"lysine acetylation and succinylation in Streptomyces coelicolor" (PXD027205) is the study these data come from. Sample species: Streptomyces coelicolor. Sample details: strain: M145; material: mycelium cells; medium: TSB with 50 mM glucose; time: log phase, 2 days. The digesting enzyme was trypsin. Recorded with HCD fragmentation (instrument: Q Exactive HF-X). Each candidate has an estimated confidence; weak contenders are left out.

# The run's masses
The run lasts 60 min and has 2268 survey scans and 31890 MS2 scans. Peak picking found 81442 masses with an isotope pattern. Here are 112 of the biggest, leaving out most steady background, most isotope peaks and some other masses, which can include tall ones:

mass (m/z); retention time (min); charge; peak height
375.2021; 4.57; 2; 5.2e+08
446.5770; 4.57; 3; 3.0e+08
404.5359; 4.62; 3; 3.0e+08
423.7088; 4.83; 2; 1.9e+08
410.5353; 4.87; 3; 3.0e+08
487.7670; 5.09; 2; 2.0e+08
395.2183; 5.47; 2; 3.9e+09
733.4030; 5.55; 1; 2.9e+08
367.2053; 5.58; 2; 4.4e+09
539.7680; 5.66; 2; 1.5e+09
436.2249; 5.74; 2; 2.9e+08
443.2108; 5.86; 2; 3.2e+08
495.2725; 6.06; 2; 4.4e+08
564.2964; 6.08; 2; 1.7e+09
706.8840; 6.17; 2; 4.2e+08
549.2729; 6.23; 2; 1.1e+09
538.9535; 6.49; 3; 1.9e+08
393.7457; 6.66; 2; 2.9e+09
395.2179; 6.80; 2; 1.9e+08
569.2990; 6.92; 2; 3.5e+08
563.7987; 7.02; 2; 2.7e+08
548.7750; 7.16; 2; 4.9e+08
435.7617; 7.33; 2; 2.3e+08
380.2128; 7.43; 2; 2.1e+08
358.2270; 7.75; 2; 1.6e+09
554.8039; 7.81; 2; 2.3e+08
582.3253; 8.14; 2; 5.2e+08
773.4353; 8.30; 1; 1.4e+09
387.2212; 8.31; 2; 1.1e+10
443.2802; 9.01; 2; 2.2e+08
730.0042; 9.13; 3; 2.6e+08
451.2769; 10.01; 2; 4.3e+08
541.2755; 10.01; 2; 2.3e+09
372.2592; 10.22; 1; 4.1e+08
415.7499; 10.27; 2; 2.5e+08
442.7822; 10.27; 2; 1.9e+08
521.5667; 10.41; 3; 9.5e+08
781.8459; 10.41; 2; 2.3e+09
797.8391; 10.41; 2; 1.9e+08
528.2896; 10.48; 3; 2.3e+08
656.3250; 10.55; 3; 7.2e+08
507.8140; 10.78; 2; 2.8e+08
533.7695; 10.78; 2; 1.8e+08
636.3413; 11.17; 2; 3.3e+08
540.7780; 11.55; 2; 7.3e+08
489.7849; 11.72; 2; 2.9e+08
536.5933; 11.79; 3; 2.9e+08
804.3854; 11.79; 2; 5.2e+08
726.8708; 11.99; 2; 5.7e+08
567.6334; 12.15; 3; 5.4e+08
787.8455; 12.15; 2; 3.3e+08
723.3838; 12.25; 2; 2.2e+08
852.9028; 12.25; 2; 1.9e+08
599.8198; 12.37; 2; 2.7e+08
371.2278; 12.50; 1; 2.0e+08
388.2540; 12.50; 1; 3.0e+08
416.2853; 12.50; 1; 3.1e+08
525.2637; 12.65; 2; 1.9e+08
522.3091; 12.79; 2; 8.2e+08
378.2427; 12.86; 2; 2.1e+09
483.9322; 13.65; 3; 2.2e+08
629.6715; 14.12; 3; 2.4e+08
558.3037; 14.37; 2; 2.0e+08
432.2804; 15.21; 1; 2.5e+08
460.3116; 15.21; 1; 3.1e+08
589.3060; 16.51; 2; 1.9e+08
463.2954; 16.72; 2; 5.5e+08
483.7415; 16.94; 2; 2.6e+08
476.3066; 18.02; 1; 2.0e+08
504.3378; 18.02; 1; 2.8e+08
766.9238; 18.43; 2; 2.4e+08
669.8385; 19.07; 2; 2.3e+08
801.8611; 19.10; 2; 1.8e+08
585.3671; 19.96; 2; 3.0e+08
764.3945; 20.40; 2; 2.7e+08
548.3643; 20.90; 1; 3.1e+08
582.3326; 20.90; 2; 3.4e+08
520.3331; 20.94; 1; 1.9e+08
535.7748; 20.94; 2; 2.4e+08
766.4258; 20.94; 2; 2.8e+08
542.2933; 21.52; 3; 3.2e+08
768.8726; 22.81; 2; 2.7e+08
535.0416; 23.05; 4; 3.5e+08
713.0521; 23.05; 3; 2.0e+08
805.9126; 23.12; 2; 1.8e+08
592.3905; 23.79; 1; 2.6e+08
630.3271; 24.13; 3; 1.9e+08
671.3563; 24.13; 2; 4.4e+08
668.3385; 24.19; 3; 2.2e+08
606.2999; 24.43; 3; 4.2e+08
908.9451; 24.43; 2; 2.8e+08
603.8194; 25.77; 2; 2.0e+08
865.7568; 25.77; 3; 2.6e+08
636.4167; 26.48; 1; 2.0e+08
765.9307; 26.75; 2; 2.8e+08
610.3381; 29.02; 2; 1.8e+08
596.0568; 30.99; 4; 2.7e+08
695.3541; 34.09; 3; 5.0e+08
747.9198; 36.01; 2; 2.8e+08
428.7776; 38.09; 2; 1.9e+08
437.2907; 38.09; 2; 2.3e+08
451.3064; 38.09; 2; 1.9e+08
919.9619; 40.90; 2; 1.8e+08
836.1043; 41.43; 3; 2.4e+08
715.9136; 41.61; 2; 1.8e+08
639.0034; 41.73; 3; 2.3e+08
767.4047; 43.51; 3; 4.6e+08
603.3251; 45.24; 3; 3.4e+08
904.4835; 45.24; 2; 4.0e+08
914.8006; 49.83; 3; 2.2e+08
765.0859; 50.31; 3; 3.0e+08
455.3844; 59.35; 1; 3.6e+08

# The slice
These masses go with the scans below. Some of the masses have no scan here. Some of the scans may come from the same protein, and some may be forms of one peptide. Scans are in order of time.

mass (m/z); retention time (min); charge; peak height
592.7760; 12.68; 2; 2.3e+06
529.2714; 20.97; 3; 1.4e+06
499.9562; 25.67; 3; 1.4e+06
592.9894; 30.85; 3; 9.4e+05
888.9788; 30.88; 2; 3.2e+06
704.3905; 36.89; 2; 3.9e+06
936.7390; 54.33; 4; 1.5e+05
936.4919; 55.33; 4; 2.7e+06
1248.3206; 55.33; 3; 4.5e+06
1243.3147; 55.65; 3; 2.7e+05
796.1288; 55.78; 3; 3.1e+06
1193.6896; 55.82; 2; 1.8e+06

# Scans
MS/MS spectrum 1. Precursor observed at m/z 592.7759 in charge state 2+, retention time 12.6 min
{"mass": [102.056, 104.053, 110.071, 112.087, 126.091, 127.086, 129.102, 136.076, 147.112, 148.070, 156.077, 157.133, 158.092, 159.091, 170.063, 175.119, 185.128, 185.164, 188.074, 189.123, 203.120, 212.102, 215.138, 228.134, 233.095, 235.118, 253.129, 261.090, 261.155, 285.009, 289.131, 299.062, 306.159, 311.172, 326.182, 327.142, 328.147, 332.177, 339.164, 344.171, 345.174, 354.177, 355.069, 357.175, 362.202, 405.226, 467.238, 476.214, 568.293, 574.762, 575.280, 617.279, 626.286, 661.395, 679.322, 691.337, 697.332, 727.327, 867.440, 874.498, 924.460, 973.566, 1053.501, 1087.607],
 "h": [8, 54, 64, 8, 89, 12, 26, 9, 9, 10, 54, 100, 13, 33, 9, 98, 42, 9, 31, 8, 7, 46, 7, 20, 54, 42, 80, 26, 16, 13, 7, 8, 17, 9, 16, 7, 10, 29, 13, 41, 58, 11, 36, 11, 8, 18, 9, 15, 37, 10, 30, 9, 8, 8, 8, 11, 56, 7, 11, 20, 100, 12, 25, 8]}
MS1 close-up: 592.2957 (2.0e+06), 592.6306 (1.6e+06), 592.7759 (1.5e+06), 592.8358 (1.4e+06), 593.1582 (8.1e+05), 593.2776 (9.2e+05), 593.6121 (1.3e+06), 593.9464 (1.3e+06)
Assignments: 175.119 y1, 306.159 y2, 405.226 y3, 568.293 y4, 697.332 y5, 867.440 y6, 924.460 y7, 1053.501 y8, 261.090 b2, 158.092 y1-17, 289.131 y2-17, 679.322 y5-18, 233.095 a2, 339.164 int(EGK[Acetyl]-18), 357.175 int(EGK[Acetyl]), 102.056 E immonium, 104.053 M immonium, 112.087 R-17 immonium, 126.091 K(ac)-17 immonium, 136.076 Y immonium
Proposed peptide: MEGK[Acetyl]EYVMR
Estimated probability: 0.99
Alternative assignments: -
Source protein: Ribosome-binding ATPase YchF (ychF, Q9ADE6)

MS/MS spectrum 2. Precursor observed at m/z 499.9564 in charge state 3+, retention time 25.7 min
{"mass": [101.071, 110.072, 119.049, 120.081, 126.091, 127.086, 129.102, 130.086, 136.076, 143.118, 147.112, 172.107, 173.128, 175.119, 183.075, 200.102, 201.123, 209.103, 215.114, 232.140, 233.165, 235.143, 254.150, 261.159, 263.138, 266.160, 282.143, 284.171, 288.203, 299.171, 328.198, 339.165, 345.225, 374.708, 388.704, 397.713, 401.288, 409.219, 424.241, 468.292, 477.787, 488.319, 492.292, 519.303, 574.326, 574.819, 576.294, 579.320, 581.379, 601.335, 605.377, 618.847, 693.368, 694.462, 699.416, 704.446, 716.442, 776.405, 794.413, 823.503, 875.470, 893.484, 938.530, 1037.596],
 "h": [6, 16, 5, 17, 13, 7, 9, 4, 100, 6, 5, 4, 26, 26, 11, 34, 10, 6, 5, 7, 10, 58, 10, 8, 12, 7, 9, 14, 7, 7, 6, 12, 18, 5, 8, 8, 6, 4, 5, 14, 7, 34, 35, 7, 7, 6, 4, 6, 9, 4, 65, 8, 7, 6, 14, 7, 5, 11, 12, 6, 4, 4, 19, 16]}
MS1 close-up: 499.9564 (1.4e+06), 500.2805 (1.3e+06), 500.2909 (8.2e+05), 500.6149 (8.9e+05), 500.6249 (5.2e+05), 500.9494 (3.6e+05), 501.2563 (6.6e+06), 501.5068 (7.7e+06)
Assignments: 175.119 y1, 232.140 y2, 345.225 y3, 492.292 y4, 605.377 y5, 704.446 y6, 201.123 b2, 409.219 b4, 579.320 b5, 693.368 b6, 794.413 b7, 397.713 b7^2, 893.484 b8, 215.114 y2-17, 328.198 y3-17, 254.150 b3-18, 776.405 b7-18, 388.704 b7-18^2, 875.470 b8-18, 173.128 a2, 110.072 H immonium, 120.081 F immonium, 126.091 K(ac)-17 immonium, 143.118 K(ac) immonium
Proposed peptide: SLAHK[Acetyl]NTVLFLGR
Estimated probability: 0.99
Alternative assignments: -
Source protein: Glutamine--fructose-6-phosphate aminotransferase [isomerizing] (glmS, O86781)

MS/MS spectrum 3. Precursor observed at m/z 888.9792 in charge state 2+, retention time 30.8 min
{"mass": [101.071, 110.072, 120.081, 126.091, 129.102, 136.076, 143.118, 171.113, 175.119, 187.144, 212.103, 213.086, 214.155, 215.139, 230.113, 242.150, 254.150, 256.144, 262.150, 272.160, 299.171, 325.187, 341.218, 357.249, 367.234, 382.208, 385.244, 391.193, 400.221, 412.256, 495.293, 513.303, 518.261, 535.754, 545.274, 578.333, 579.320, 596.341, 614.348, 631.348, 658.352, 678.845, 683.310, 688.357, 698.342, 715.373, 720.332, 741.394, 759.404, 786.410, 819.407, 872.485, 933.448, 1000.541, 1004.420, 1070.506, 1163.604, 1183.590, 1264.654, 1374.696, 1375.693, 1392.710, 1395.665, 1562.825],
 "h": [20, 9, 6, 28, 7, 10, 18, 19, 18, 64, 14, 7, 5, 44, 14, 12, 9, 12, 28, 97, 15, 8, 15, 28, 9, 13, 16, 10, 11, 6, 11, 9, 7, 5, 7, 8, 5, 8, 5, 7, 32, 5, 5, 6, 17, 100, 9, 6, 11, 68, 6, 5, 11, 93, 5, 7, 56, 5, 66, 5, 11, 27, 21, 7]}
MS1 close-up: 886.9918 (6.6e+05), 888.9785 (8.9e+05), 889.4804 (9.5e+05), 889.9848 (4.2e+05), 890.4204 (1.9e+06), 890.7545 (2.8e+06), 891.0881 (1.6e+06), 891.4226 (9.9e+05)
Assignments: 175.119 y1, 262.150 y2, 391.193 y3, 658.352 y5, 715.373 y6, 786.410 y7, 1000.541 y9, 1163.604 y10, 1264.654 y11, 1392.710 y12, 1562.825 y14, 215.139 b2, 272.160 b3, 385.244 b4, 513.303 b5, 614.348 b6, 698.342 y6-17, 1374.696 y12-18, 1375.693 y12-17, 254.150 b3-18, 367.234 b4-18, 495.293 b5-18, 596.341 b6-18, 759.404 b7-18, 872.485 b8-18, 187.144 a2, 357.249 a4, 171.113 int(LG), 212.103 int(QT-18), 214.155 int(LQ-28), 230.113 int(QT), 242.150 int(LQ), 299.171 int(GLQ), 325.187 int(GPK[Acetyl]), 400.221 int(GLQT), 412.256 int(LGLQ), 101.071 Q immonium, 126.091 K(ac)-17 immonium, 136.076 Y immonium, 143.118 K(ac) immonium
Proposed peptide: TLGLQTYLTAGPK[Acetyl]ESR
Estimated probability: 0.99
Alternative assignments: -
Source protein: Ribosome-binding ATPase YchF (ychF, Q9ADE6)

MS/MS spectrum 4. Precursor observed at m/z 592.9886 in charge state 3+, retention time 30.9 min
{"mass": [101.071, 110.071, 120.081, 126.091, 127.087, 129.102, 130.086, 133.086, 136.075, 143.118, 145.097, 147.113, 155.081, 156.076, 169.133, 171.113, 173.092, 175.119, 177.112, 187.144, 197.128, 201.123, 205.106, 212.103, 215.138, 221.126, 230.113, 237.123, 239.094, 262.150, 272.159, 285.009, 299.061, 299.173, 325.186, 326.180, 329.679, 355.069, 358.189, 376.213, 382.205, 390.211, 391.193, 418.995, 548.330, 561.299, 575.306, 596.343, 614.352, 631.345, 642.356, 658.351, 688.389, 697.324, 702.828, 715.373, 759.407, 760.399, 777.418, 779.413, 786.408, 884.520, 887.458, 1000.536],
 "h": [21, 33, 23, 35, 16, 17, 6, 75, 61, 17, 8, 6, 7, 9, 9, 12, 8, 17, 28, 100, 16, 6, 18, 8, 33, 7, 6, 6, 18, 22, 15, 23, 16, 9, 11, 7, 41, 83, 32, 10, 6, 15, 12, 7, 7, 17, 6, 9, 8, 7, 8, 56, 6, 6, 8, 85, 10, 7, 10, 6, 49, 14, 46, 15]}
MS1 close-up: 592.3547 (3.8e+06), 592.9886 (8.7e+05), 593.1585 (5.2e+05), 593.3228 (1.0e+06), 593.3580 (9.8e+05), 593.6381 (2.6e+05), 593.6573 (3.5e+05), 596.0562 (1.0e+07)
The same neutral mass as scan 3, in a different charge state and at about the same time. Recurring here: that scan's b6, y1, y2, y3, y5, y6, y7 and y9.
Assignments: 175.119 y1, 262.150 y2, 391.193 y3, 561.299 y4, 658.351 y5, 329.679 y5^2, 715.373 y6, 358.189 y6^2, 786.408 y7, 887.458 y8, 1000.536 y9, 215.138 b2, 272.159 b3, 614.352 b6, 777.418 b7, 197.128 b2-18, 596.343 b6-18, 759.407 b7-18, 187.144 a2, 127.087 int(GP-28), 145.097 int(TA-28), 155.081 int(GP), 171.113 int(LG), 173.092 int(TA), 212.103 int(QT-18), 230.113 int(QT), 299.173 int(GLQ), 325.186 int(GPK[Acetyl]), 101.071 Q immonium, 126.091 K(ac)-17 immonium, 136.075 Y immonium, 143.118 K(ac) immonium
Proposed peptide: TLGLQTYLTAGPK[Acetyl]ESR
Estimated probability: 0.99
Alternative assignments: -
Source protein: Ribosome-binding ATPase YchF (ychF, Q9ADE6)

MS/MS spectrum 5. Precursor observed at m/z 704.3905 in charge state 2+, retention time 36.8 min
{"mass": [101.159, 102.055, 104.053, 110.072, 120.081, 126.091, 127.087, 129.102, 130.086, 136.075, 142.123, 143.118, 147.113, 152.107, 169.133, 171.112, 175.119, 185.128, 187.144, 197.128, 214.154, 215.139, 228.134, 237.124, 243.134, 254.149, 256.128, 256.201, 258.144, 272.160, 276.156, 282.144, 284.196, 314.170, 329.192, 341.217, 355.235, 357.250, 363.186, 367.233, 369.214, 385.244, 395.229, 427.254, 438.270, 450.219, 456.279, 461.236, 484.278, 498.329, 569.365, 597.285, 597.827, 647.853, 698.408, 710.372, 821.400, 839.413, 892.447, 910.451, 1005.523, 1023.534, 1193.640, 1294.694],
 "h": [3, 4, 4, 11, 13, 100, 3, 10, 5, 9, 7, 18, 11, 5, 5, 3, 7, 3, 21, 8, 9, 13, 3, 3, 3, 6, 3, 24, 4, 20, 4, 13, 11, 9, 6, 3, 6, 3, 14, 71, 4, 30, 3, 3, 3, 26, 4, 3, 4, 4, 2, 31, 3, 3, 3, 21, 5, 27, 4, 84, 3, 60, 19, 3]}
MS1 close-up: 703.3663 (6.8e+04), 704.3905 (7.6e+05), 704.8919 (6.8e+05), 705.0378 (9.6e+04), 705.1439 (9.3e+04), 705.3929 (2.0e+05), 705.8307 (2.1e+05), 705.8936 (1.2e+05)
Assignments: 147.113 y1, 276.156 y2, 363.186 y3, 450.219 y4, 597.285 y5, 710.372 y6, 839.413 y7, 910.451 y8, 1023.534 y9, 1193.640 y10, 1294.694 y11, 647.853 y11^2, 215.139 b2, 385.244 b3, 498.329 b4, 569.365 b5, 698.408 b6, 129.102 y1-18, 130.086 y1-17, 258.144 y2-18, 821.400 y7-18, 892.447 y8-18, 1005.523 y9-18, 197.128 b2-18, 367.233 b3-18, 187.144 a2, 357.250 a3, 185.128 int(LA), 243.134 int(EI), 254.149 int(TK[Acetyl]-18), 256.201 int(K[Acetyl]L-28), 272.160 int(TK[Acetyl]), 284.196 int(K[Acetyl]L), 314.170 int(LAE), 355.235 int(K[Acetyl]LA), 427.254 int(LAEI), 456.279 int(TK[Acetyl]LA), 461.236 int(AEIF), 484.278 int(K[Acetyl]LAE), 102.055 E immonium, 120.081 F immonium, 126.091 K(ac)-17 immonium, 143.118 K(ac) immonium
Proposed peptide: LTK[Acetyl]LAEIFSSEK
Estimated probability: 0.99
Alternative assignments: -
Source protein: Ribosome-binding ATPase YchF (ychF, Q9ADE6)

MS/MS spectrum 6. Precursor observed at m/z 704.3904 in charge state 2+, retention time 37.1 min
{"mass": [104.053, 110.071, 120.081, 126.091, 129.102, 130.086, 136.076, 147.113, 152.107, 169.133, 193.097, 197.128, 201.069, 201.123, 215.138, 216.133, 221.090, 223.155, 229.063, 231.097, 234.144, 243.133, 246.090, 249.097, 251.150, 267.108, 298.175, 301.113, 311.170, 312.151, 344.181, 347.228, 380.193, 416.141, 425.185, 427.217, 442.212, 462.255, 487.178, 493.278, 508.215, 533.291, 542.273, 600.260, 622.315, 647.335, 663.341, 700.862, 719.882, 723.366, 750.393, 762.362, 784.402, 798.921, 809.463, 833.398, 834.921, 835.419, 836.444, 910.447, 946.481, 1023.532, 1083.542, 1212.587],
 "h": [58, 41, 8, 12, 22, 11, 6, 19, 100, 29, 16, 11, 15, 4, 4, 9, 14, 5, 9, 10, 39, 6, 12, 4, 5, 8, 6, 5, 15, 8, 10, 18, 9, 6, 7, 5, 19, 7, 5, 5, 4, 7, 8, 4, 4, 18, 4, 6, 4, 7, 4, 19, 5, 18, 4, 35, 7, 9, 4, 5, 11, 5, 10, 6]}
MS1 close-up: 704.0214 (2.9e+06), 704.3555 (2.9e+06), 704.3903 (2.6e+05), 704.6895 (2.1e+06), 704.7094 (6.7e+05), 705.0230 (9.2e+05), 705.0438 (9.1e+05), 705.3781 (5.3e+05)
The same precursor as scan 5 and at about the same time. The peaks in common include that scan's b2, y1, y8 and y9.
Assignments: 147.113 y1, 910.447 y8, 1023.532 y9, 215.138 b2, 129.102 y1-18, 130.086 y1-17, 197.128 b2-18, 120.081 F immonium, 126.091 K(ac)-17 immonium
Proposed peptide: LTK[Acetyl]LAEIFSSEK
Estimated probability: 0.85
Alternative assignments: -
Source protein: Ribosome-binding ATPase YchF (ychF, Q9ADE6)

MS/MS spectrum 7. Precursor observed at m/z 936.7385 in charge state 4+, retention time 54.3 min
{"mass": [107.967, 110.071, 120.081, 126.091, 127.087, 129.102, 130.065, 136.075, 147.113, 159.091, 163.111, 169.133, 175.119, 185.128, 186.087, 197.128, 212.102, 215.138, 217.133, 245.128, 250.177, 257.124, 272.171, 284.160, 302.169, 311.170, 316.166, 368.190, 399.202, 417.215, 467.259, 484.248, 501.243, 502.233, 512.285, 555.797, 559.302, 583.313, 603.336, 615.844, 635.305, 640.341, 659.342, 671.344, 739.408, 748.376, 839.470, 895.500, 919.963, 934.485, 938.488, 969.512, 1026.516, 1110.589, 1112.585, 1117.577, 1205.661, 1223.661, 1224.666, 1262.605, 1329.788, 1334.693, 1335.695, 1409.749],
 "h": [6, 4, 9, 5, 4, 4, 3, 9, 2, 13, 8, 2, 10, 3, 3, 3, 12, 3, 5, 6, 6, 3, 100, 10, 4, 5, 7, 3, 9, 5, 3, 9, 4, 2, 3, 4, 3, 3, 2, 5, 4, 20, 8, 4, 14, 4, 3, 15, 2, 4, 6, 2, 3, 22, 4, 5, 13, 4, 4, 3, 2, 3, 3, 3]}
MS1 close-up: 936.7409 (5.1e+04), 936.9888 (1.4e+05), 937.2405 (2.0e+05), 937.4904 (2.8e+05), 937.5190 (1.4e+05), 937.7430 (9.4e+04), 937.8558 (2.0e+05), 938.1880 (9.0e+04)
Assignments: 175.119 y1, 272.171 y2, 484.248 y4, 583.313 y5, 640.341 y6, 739.408 y7, 895.500 y9, 1205.661 y12, 603.336 y12^2, 1334.693 y13, 302.169 b3, 635.305 b6, 748.376 b7, 659.342 y13-17^2, 284.160 b3-18, 169.133 int(VP-28), 185.128 int(AL), 186.087 int(AN), 197.128 int(VP), 212.102 int(PN), 215.138 int(TL), 217.133 int(PF-28), 245.128 int(PF), 257.124 int(AAN), 311.170 int(PNV), 316.166 int(PFA), 368.190 int(PNVG), 417.215 int(PFAT), 467.259 int(PNVGV), 120.081 F immonium, 126.091 K(ac)-17 immonium, 136.075 Y immonium, 1335.695 y13 M+1
Proposed peptide: STLFN[Deamidated]ALTK[Acetyl]NDVLAANYPFATIEPNVGVVGVPDPR as its M+1 isotope
Estimated probability: 0.85
Alternative assignments: -
Source protein: Ribosome-binding ATPase YchF (ychF, Q9ADE6)

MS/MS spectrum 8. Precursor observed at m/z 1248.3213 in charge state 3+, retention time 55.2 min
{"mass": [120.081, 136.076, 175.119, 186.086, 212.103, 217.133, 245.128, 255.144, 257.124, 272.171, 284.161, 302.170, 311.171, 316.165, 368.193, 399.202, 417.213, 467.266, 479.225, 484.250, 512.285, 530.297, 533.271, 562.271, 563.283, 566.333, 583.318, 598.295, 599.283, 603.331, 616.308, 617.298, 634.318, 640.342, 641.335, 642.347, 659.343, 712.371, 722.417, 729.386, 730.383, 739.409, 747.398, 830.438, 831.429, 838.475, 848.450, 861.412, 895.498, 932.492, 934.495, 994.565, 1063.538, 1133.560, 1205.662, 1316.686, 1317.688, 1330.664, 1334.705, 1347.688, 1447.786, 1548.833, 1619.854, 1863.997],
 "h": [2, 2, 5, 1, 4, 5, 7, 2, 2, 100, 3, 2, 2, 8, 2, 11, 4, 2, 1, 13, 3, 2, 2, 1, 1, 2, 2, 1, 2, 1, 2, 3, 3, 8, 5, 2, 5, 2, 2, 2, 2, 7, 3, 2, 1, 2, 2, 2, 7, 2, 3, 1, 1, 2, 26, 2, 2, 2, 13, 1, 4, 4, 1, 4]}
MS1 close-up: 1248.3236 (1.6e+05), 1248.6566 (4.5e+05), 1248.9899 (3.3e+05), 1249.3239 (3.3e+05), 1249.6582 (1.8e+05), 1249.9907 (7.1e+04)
Assignments: 175.119 y1, 272.171 y2, 484.250 y4, 583.318 y5, 640.342 y6, 739.409 y7, 838.475 y8, 895.498 y9, 994.565 y10, 1205.662 y12, 603.331 y12^2, 1334.705 y13, 1447.786 y14, 1548.833 y15, 1863.997 y18, 932.492 y18^2, 302.170 b3, 563.283 b5, 634.318 b6, 747.398 b7, 848.450 b8, 255.144 y2-17, 1316.686 y13-18, 659.343 y13-17^2, 284.161 b3-18, 616.308 b6-18, 617.298 b6-17, 729.386 b7-18, 830.438 b8-18, 831.429 b8-17, 186.086 int(NA), 212.103 int(PN), 217.133 int(PF-28), 245.128 int(PF), 257.124 int(AAN), 311.171 int(PNV), 316.165 int(PFA), 368.193 int(PNVG), 417.213 int(PFAT), 479.225 int(YPFA), 530.297 int(PFATI), 120.081 F immonium, 136.076 Y immonium, 730.383 b7-18 M+1, 1317.688 y13-18 M+1
Proposed peptide: STLFNALTK[Acetyl]NDVLAANYPFATIEPNVGVVGVPDPR as its M+1 isotope
Estimated probability: 0.60
Alternative assignments: STLFNALTK[Acetyl]N[Deamidated]DVLAANYPFATIEPNVGVVGVPDPR, 0.40
Source protein: Ribosome-binding ATPase YchF (ychF, Q9ADE6)

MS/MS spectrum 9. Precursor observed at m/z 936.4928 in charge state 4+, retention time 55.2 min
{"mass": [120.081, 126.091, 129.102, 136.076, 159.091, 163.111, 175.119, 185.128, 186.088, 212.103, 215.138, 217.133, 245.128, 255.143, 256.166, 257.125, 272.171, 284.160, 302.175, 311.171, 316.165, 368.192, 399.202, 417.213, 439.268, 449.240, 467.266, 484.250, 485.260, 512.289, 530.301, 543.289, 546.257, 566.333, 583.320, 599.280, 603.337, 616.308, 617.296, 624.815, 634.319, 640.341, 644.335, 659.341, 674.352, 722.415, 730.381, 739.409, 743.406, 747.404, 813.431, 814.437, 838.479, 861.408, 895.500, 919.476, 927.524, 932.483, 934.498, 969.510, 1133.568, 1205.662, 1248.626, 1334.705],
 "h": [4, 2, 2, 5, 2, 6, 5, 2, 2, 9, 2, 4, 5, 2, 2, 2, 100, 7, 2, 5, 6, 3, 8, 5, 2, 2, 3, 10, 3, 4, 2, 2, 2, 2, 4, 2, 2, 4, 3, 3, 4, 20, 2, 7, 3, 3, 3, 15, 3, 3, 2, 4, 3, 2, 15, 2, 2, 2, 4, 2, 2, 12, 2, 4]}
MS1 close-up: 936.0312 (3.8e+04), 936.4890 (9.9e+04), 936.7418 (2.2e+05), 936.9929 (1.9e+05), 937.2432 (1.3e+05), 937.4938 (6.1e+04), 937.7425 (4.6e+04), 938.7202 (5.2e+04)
Assignments: 175.119 y1, 272.171 y2, 484.250 y4, 583.320 y5, 640.341 y6, 739.409 y7, 838.479 y8, 895.500 y9, 1205.662 y12, 603.337 y12^2, 1334.705 y13, 302.175 b3, 449.240 b4, 634.319 b6, 747.404 b7, 1248.626 b11, 624.815 b11^2, 674.352 b12^2, 255.143 y2-17, 659.341 y13-17^2, 284.160 b3-18, 546.257 b5-17, 616.308 b6-18, 617.296 b6-17, 730.381 b7-17, 185.128 int(AL), 186.088 int(NA), 212.103 int(PN), 215.138 int(TL), 217.133 int(PF-28), 245.128 int(PF), 256.166 int(LAA), 257.125 int(AAN), 311.171 int(PNV), 316.165 int(PFA), 368.192 int(PNVG), 417.213 int(PFAT), 530.301 int(PFATI), 566.333 int(PNVGVV), 120.081 F immonium, 136.076 Y immonium
Proposed peptide: STLFNALTK[Carbamyl]NDVLAANYPFATIEPNVGVVGVPDPR
Estimated probability: 0.85
Alternative assignments: -
Source protein: Ribosome-binding ATPase YchF (ychF, Q9ADE6)

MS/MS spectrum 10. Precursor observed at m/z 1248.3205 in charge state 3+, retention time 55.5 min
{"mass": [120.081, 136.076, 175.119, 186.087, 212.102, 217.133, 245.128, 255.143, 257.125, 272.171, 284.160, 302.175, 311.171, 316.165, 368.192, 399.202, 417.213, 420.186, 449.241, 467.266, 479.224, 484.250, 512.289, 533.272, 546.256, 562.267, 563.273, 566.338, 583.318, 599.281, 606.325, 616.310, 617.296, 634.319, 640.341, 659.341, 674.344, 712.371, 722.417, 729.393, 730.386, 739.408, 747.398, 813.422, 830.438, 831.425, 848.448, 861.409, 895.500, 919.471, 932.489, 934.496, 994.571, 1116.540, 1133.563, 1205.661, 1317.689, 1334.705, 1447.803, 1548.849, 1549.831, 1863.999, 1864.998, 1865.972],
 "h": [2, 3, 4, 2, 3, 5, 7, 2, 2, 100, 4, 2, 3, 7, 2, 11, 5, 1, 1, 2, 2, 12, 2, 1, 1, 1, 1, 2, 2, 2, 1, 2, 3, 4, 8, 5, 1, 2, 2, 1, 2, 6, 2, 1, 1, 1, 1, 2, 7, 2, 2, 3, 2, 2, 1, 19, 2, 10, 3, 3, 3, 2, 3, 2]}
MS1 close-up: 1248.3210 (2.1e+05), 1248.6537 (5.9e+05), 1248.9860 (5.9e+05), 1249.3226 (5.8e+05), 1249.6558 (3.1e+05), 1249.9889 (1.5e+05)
Assignments: 175.119 y1, 272.171 y2, 484.250 y4, 583.318 y5, 640.341 y6, 739.408 y7, 895.500 y9, 994.571 y10, 1205.661 y12, 1334.705 y13, 1447.803 y14, 1548.849 y15, 1863.999 y18, 932.489 y18^2, 302.175 b3, 449.241 b4, 563.273 b5, 634.319 b6, 747.398 b7, 848.448 b8, 730.386 b13^2, 1317.689 b24^2, 255.143 y2-17, 659.341 y13-17^2, 1133.563 y22-17^2, 284.160 b3-18, 546.256 b5-17, 616.310 b6-18, 617.296 b6-17, 729.393 b7-18, 830.438 b8-18, 831.425 b8-17, 606.325 a6, 186.087 int(NA), 212.102 int(PN), 217.133 int(PF-28), 245.128 int(PF), 257.125 int(AAN), 311.171 int(PNV), 316.165 int(PFA), 368.192 int(PNVG), 417.213 int(PFAT), 420.186 int(AANY), 120.081 F immonium, 136.076 Y immonium, 1864.998 y18 M+1
Proposed peptide: STLFNALTK[Acetyl]NDVLAANYPFATIEPNVGVVGVPDPR as its M+1 isotope
Estimated probability: 0.55
Alternative assignments: STLFNALTK[Acetyl]N[Deamidated]DVLAANYPFATIEPNVGVVGVPDPR, 0.35; STLFNALTK[Acetyl]NDVLAAN[Deamidated]YPFATIEPNVGVVGVPDPR, 0.10
Source protein: Ribosome-binding ATPase YchF (ychF, Q9ADE6)

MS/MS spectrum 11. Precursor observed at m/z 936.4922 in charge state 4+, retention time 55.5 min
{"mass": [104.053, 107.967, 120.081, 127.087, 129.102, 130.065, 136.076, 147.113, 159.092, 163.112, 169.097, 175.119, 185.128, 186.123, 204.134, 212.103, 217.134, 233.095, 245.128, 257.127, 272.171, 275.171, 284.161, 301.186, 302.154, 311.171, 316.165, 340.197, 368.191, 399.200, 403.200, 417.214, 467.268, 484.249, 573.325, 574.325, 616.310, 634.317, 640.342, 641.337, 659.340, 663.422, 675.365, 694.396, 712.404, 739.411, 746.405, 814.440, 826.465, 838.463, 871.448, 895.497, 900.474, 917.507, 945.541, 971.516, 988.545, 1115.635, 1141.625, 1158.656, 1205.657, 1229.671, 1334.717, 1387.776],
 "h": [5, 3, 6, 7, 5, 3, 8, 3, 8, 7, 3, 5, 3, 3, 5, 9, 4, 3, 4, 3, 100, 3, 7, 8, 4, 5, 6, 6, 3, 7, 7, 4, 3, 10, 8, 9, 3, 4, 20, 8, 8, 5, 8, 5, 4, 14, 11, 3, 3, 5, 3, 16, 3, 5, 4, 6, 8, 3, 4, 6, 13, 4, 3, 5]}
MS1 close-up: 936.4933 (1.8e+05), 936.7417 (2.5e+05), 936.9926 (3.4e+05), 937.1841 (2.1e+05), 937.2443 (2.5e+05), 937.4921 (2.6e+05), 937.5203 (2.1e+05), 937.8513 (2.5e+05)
Assignments: 175.119 y1, 272.171 y2, 484.249 y4, 640.342 y6, 739.411 y7, 838.463 y8, 895.497 y9, 1205.657 y12, 1334.717 y13, 634.317 b6, 659.340 y13-17^2, 284.161 b3-18, 616.310 b6-18, 185.128 int(AL), 212.103 int(PN), 217.134 int(PF-28), 245.128 int(PF), 311.171 int(PNV), 316.165 int(PFA), 368.191 int(PNVG), 417.214 int(PFAT), 120.081 F immonium, 136.076 Y immonium
Proposed peptide: STLFNALTK[Carbamyl]NDVLAANYPFATIEPNVGVVGVPDPR
Estimated probability: 0.30
Alternative assignments: -
Source protein: Ribosome-binding ATPase YchF (ychF, Q9ADE6), if the peptide is right

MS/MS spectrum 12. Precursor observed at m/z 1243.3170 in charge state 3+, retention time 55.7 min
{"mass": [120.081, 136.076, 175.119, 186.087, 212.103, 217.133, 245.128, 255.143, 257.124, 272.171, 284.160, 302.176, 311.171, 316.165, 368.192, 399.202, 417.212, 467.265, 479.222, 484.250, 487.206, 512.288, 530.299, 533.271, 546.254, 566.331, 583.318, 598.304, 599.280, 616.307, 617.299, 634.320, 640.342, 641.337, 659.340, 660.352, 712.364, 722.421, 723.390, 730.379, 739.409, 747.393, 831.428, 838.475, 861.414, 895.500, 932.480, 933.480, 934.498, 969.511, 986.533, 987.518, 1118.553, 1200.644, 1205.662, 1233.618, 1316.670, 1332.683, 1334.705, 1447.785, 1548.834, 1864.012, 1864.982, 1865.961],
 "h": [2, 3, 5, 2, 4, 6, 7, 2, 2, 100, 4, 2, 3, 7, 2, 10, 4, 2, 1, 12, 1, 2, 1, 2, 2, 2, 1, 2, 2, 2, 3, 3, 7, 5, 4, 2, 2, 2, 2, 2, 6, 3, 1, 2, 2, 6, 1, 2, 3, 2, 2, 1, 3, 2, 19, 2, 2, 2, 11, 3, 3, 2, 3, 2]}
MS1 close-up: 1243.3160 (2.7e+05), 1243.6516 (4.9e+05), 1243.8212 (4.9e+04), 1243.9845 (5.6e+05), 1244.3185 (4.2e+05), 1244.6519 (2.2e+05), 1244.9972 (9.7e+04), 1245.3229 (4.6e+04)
Against scan 9, the neutral mass is about 15.01 Da lighter. Recurring here: scan 9's y4, y5, y6, y7, y8, y9, y12 and y13. Shifted by that mass: scan 9's b11 to 1233.618.
Assignments: 175.119 y1, 272.171 y2, 484.250 y4, 583.318 y5, 640.342 y6, 739.409 y7, 838.475 y8, 895.500 y9, 1205.662 y12, 1334.705 y13, 1447.785 y14, 1548.834 y15, 1864.012 y18, 302.176 b3, 634.320 b6, 747.393 b7, 1233.618 b11, 1332.683 b12, 723.390 b13^2, 255.143 y2-17, 659.340 y13-17^2, 284.160 b3-18, 546.254 b5-17, 616.307 b6-18, 730.379 b7-17, 831.428 b8-17, 986.533 b9-18, 987.518 b9-17, 186.087 int(NA), 212.103 int(PN), 217.133 int(PF-28), 245.128 int(PF), 257.124 int(AAN), 311.171 int(PNV), 316.165 int(PFA), 368.192 int(PNVG), 417.212 int(PFAT), 530.299 int(PFATI), 566.331 int(PNVGVV), 120.081 F immonium, 136.076 Y immonium
Proposed peptide: STLFNALTK[Formyl]NDVLAANYPFATIEPNVGVVGVPDPR
Estimated probability: 0.90
Alternative assignments: -
Source protein: Ribosome-binding ATPase YchF (ychF, Q9ADE6)

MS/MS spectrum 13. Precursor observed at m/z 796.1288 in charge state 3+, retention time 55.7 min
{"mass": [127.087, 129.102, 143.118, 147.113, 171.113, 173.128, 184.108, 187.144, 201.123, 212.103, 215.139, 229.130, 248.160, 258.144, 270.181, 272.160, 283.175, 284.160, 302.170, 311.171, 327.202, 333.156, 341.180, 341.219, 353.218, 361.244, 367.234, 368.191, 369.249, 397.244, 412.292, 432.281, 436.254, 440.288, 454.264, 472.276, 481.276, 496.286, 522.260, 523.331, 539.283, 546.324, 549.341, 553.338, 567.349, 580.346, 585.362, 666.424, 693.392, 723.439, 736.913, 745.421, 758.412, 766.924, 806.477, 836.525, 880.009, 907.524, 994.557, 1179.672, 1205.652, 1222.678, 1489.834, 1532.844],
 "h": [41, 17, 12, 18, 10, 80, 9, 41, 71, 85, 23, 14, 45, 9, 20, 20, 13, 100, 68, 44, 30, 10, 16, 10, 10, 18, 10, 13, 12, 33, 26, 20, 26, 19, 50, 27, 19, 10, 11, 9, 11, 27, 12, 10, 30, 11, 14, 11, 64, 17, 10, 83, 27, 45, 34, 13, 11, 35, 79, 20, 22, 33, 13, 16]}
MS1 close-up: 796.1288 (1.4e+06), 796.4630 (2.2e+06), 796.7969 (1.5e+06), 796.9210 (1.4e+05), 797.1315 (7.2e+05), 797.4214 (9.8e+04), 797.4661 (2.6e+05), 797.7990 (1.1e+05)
Assignments: 147.113 y1, 248.160 y2, 361.244 y3, 432.281 y4, 546.324 y5, 693.392 y6, 806.477 y7, 907.524 y8, 454.264 y8^2, 994.557 y9, 1222.678 y11, 1532.844 y14, 766.924 y14^2, 201.123 b2, 302.170 b3, 472.276 b5, 585.362 b6, 129.102 y1-18, 1205.652 y11-17, 758.412 y14-17^2, 284.160 b3-18, 397.244 b4-18, 567.349 b6-18, 666.424 b7-18, 723.439 b8-18, 836.525 b9-18, 173.128 a2, 143.118 int(IG-28), 171.113 int(IG), 184.108 int(PN-28), 187.144 int(LT-28), 212.103 int(PN), 215.139 int(LT), 229.130 int(GK[Carbamyl]), 270.181 int(GIV), 272.160 int(TIG), 311.171 int(PNV), 327.202 int(GIVG), 333.156 int(FNA), 367.234 int(VGLP), 368.191 int(PNVG)
Proposed peptide: SLTIGIVGLPNVGK[Carbamyl]STLFNALTK
Estimated probability: 0.90
Alternative assignments: -
Source protein: Ribosome-binding ATPase YchF (ychF, Q9ADE6)

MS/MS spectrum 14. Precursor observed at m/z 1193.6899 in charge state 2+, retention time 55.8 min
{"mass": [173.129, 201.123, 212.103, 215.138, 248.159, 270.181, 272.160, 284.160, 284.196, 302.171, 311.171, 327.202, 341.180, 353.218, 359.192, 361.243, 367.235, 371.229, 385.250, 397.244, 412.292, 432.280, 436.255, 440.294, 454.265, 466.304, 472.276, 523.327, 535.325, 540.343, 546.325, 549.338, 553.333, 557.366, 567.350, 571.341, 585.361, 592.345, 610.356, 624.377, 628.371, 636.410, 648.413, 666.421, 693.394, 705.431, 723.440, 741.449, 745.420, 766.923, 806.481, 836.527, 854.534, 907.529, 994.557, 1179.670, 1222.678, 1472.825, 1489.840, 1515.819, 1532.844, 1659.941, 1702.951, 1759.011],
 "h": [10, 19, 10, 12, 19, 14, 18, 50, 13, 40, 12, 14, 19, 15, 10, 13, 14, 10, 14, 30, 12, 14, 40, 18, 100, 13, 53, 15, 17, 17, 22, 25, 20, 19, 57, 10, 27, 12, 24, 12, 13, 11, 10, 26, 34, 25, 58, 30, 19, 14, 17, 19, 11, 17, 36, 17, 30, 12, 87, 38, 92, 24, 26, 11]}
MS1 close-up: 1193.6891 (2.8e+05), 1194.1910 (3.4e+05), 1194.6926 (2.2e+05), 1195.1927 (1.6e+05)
Same neutral mass as scan 13, in a different charge state and at about the same time. Recurring here: that scan's y5, y6, y7, y8, y9, y11, y14 and y14^2.
Assignments: 248.159 y2, 361.243 y3, 432.280 y4, 546.325 y5, 693.394 y6, 806.481 y7, 907.529 y8, 994.557 y9, 1222.678 y11, 1532.844 y14, 766.923 y14^2, 1702.951 y16, 201.123 b2, 302.171 b3, 472.276 b5, 585.361 b6, 741.449 b8, 854.534 b9, 1515.819 y14-17, 284.160 b3-18, 397.244 b4-18, 454.265 b5-18, 567.350 b6-18, 666.421 b7-18, 723.440 b8-18, 836.527 b9-18, 173.129 a2, 557.366 a6, 212.103 int(PN), 215.138 int(LT), 270.181 int(GIV), 272.160 int(TIG), 284.196 int(IGI), 311.171 int(PNV), 327.202 int(GIVG), 367.235 int(VGLP)
Proposed peptide: SLTIGIVGLPNVGK[Carbamyl]STLFNALTK
Estimated probability: 0.90
Alternative assignments: -
Source protein: Ribosome-binding ATPase YchF (ychF, Q9ADE6)

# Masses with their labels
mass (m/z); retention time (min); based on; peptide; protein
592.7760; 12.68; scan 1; MEGK[Acetyl]EYVMR; ychF
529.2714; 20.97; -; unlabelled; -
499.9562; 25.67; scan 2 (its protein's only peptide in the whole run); SLAHK[Acetyl]NTVLFLGR; glmS (rests on one peptide)
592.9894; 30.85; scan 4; TLGLQTYLTAGPK[Acetyl]ESR; ychF
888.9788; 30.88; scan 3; TLGLQTYLTAGPK[Acetyl]ESR; ychF
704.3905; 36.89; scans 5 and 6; LTK[Acetyl]LAEIFSSEK; ychF
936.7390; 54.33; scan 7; STLFN[Deamidated]ALTK[Acetyl]NDVLAANYPFATIEPNVGVVGVPDPR as its M+1 isotope; ychF
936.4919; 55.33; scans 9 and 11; STLFNALTK[Carbamyl]NDVLAANYPFATIEPNVGVVGVPDPR; ychF
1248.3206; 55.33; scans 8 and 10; STLFNALTK[Acetyl]NDVLAANYPFATIEPNVGVVGVPDPR as its M+1 isotope (uncertain); ychF
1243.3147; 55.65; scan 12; STLFNALTK[Formyl]NDVLAANYPFATIEPNVGVVGVPDPR; ychF
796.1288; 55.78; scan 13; SLTIGIVGLPNVGK[Carbamyl]STLFNALTK; ychF
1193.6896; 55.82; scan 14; SLTIGIVGLPNVGK[Carbamyl]STLFNALTK; ychF

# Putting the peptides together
- Scans 1, 3, 4, 5, 6, 7, 8, 9, 10, 12, 13 and 14: 5 peptides of Ribosome-binding ATPase YchF (ychF, Q9ADE6). These scans cover residues 2-62, 275-290 and 343-351 of its 362 residues. Scan 11 may belong here too.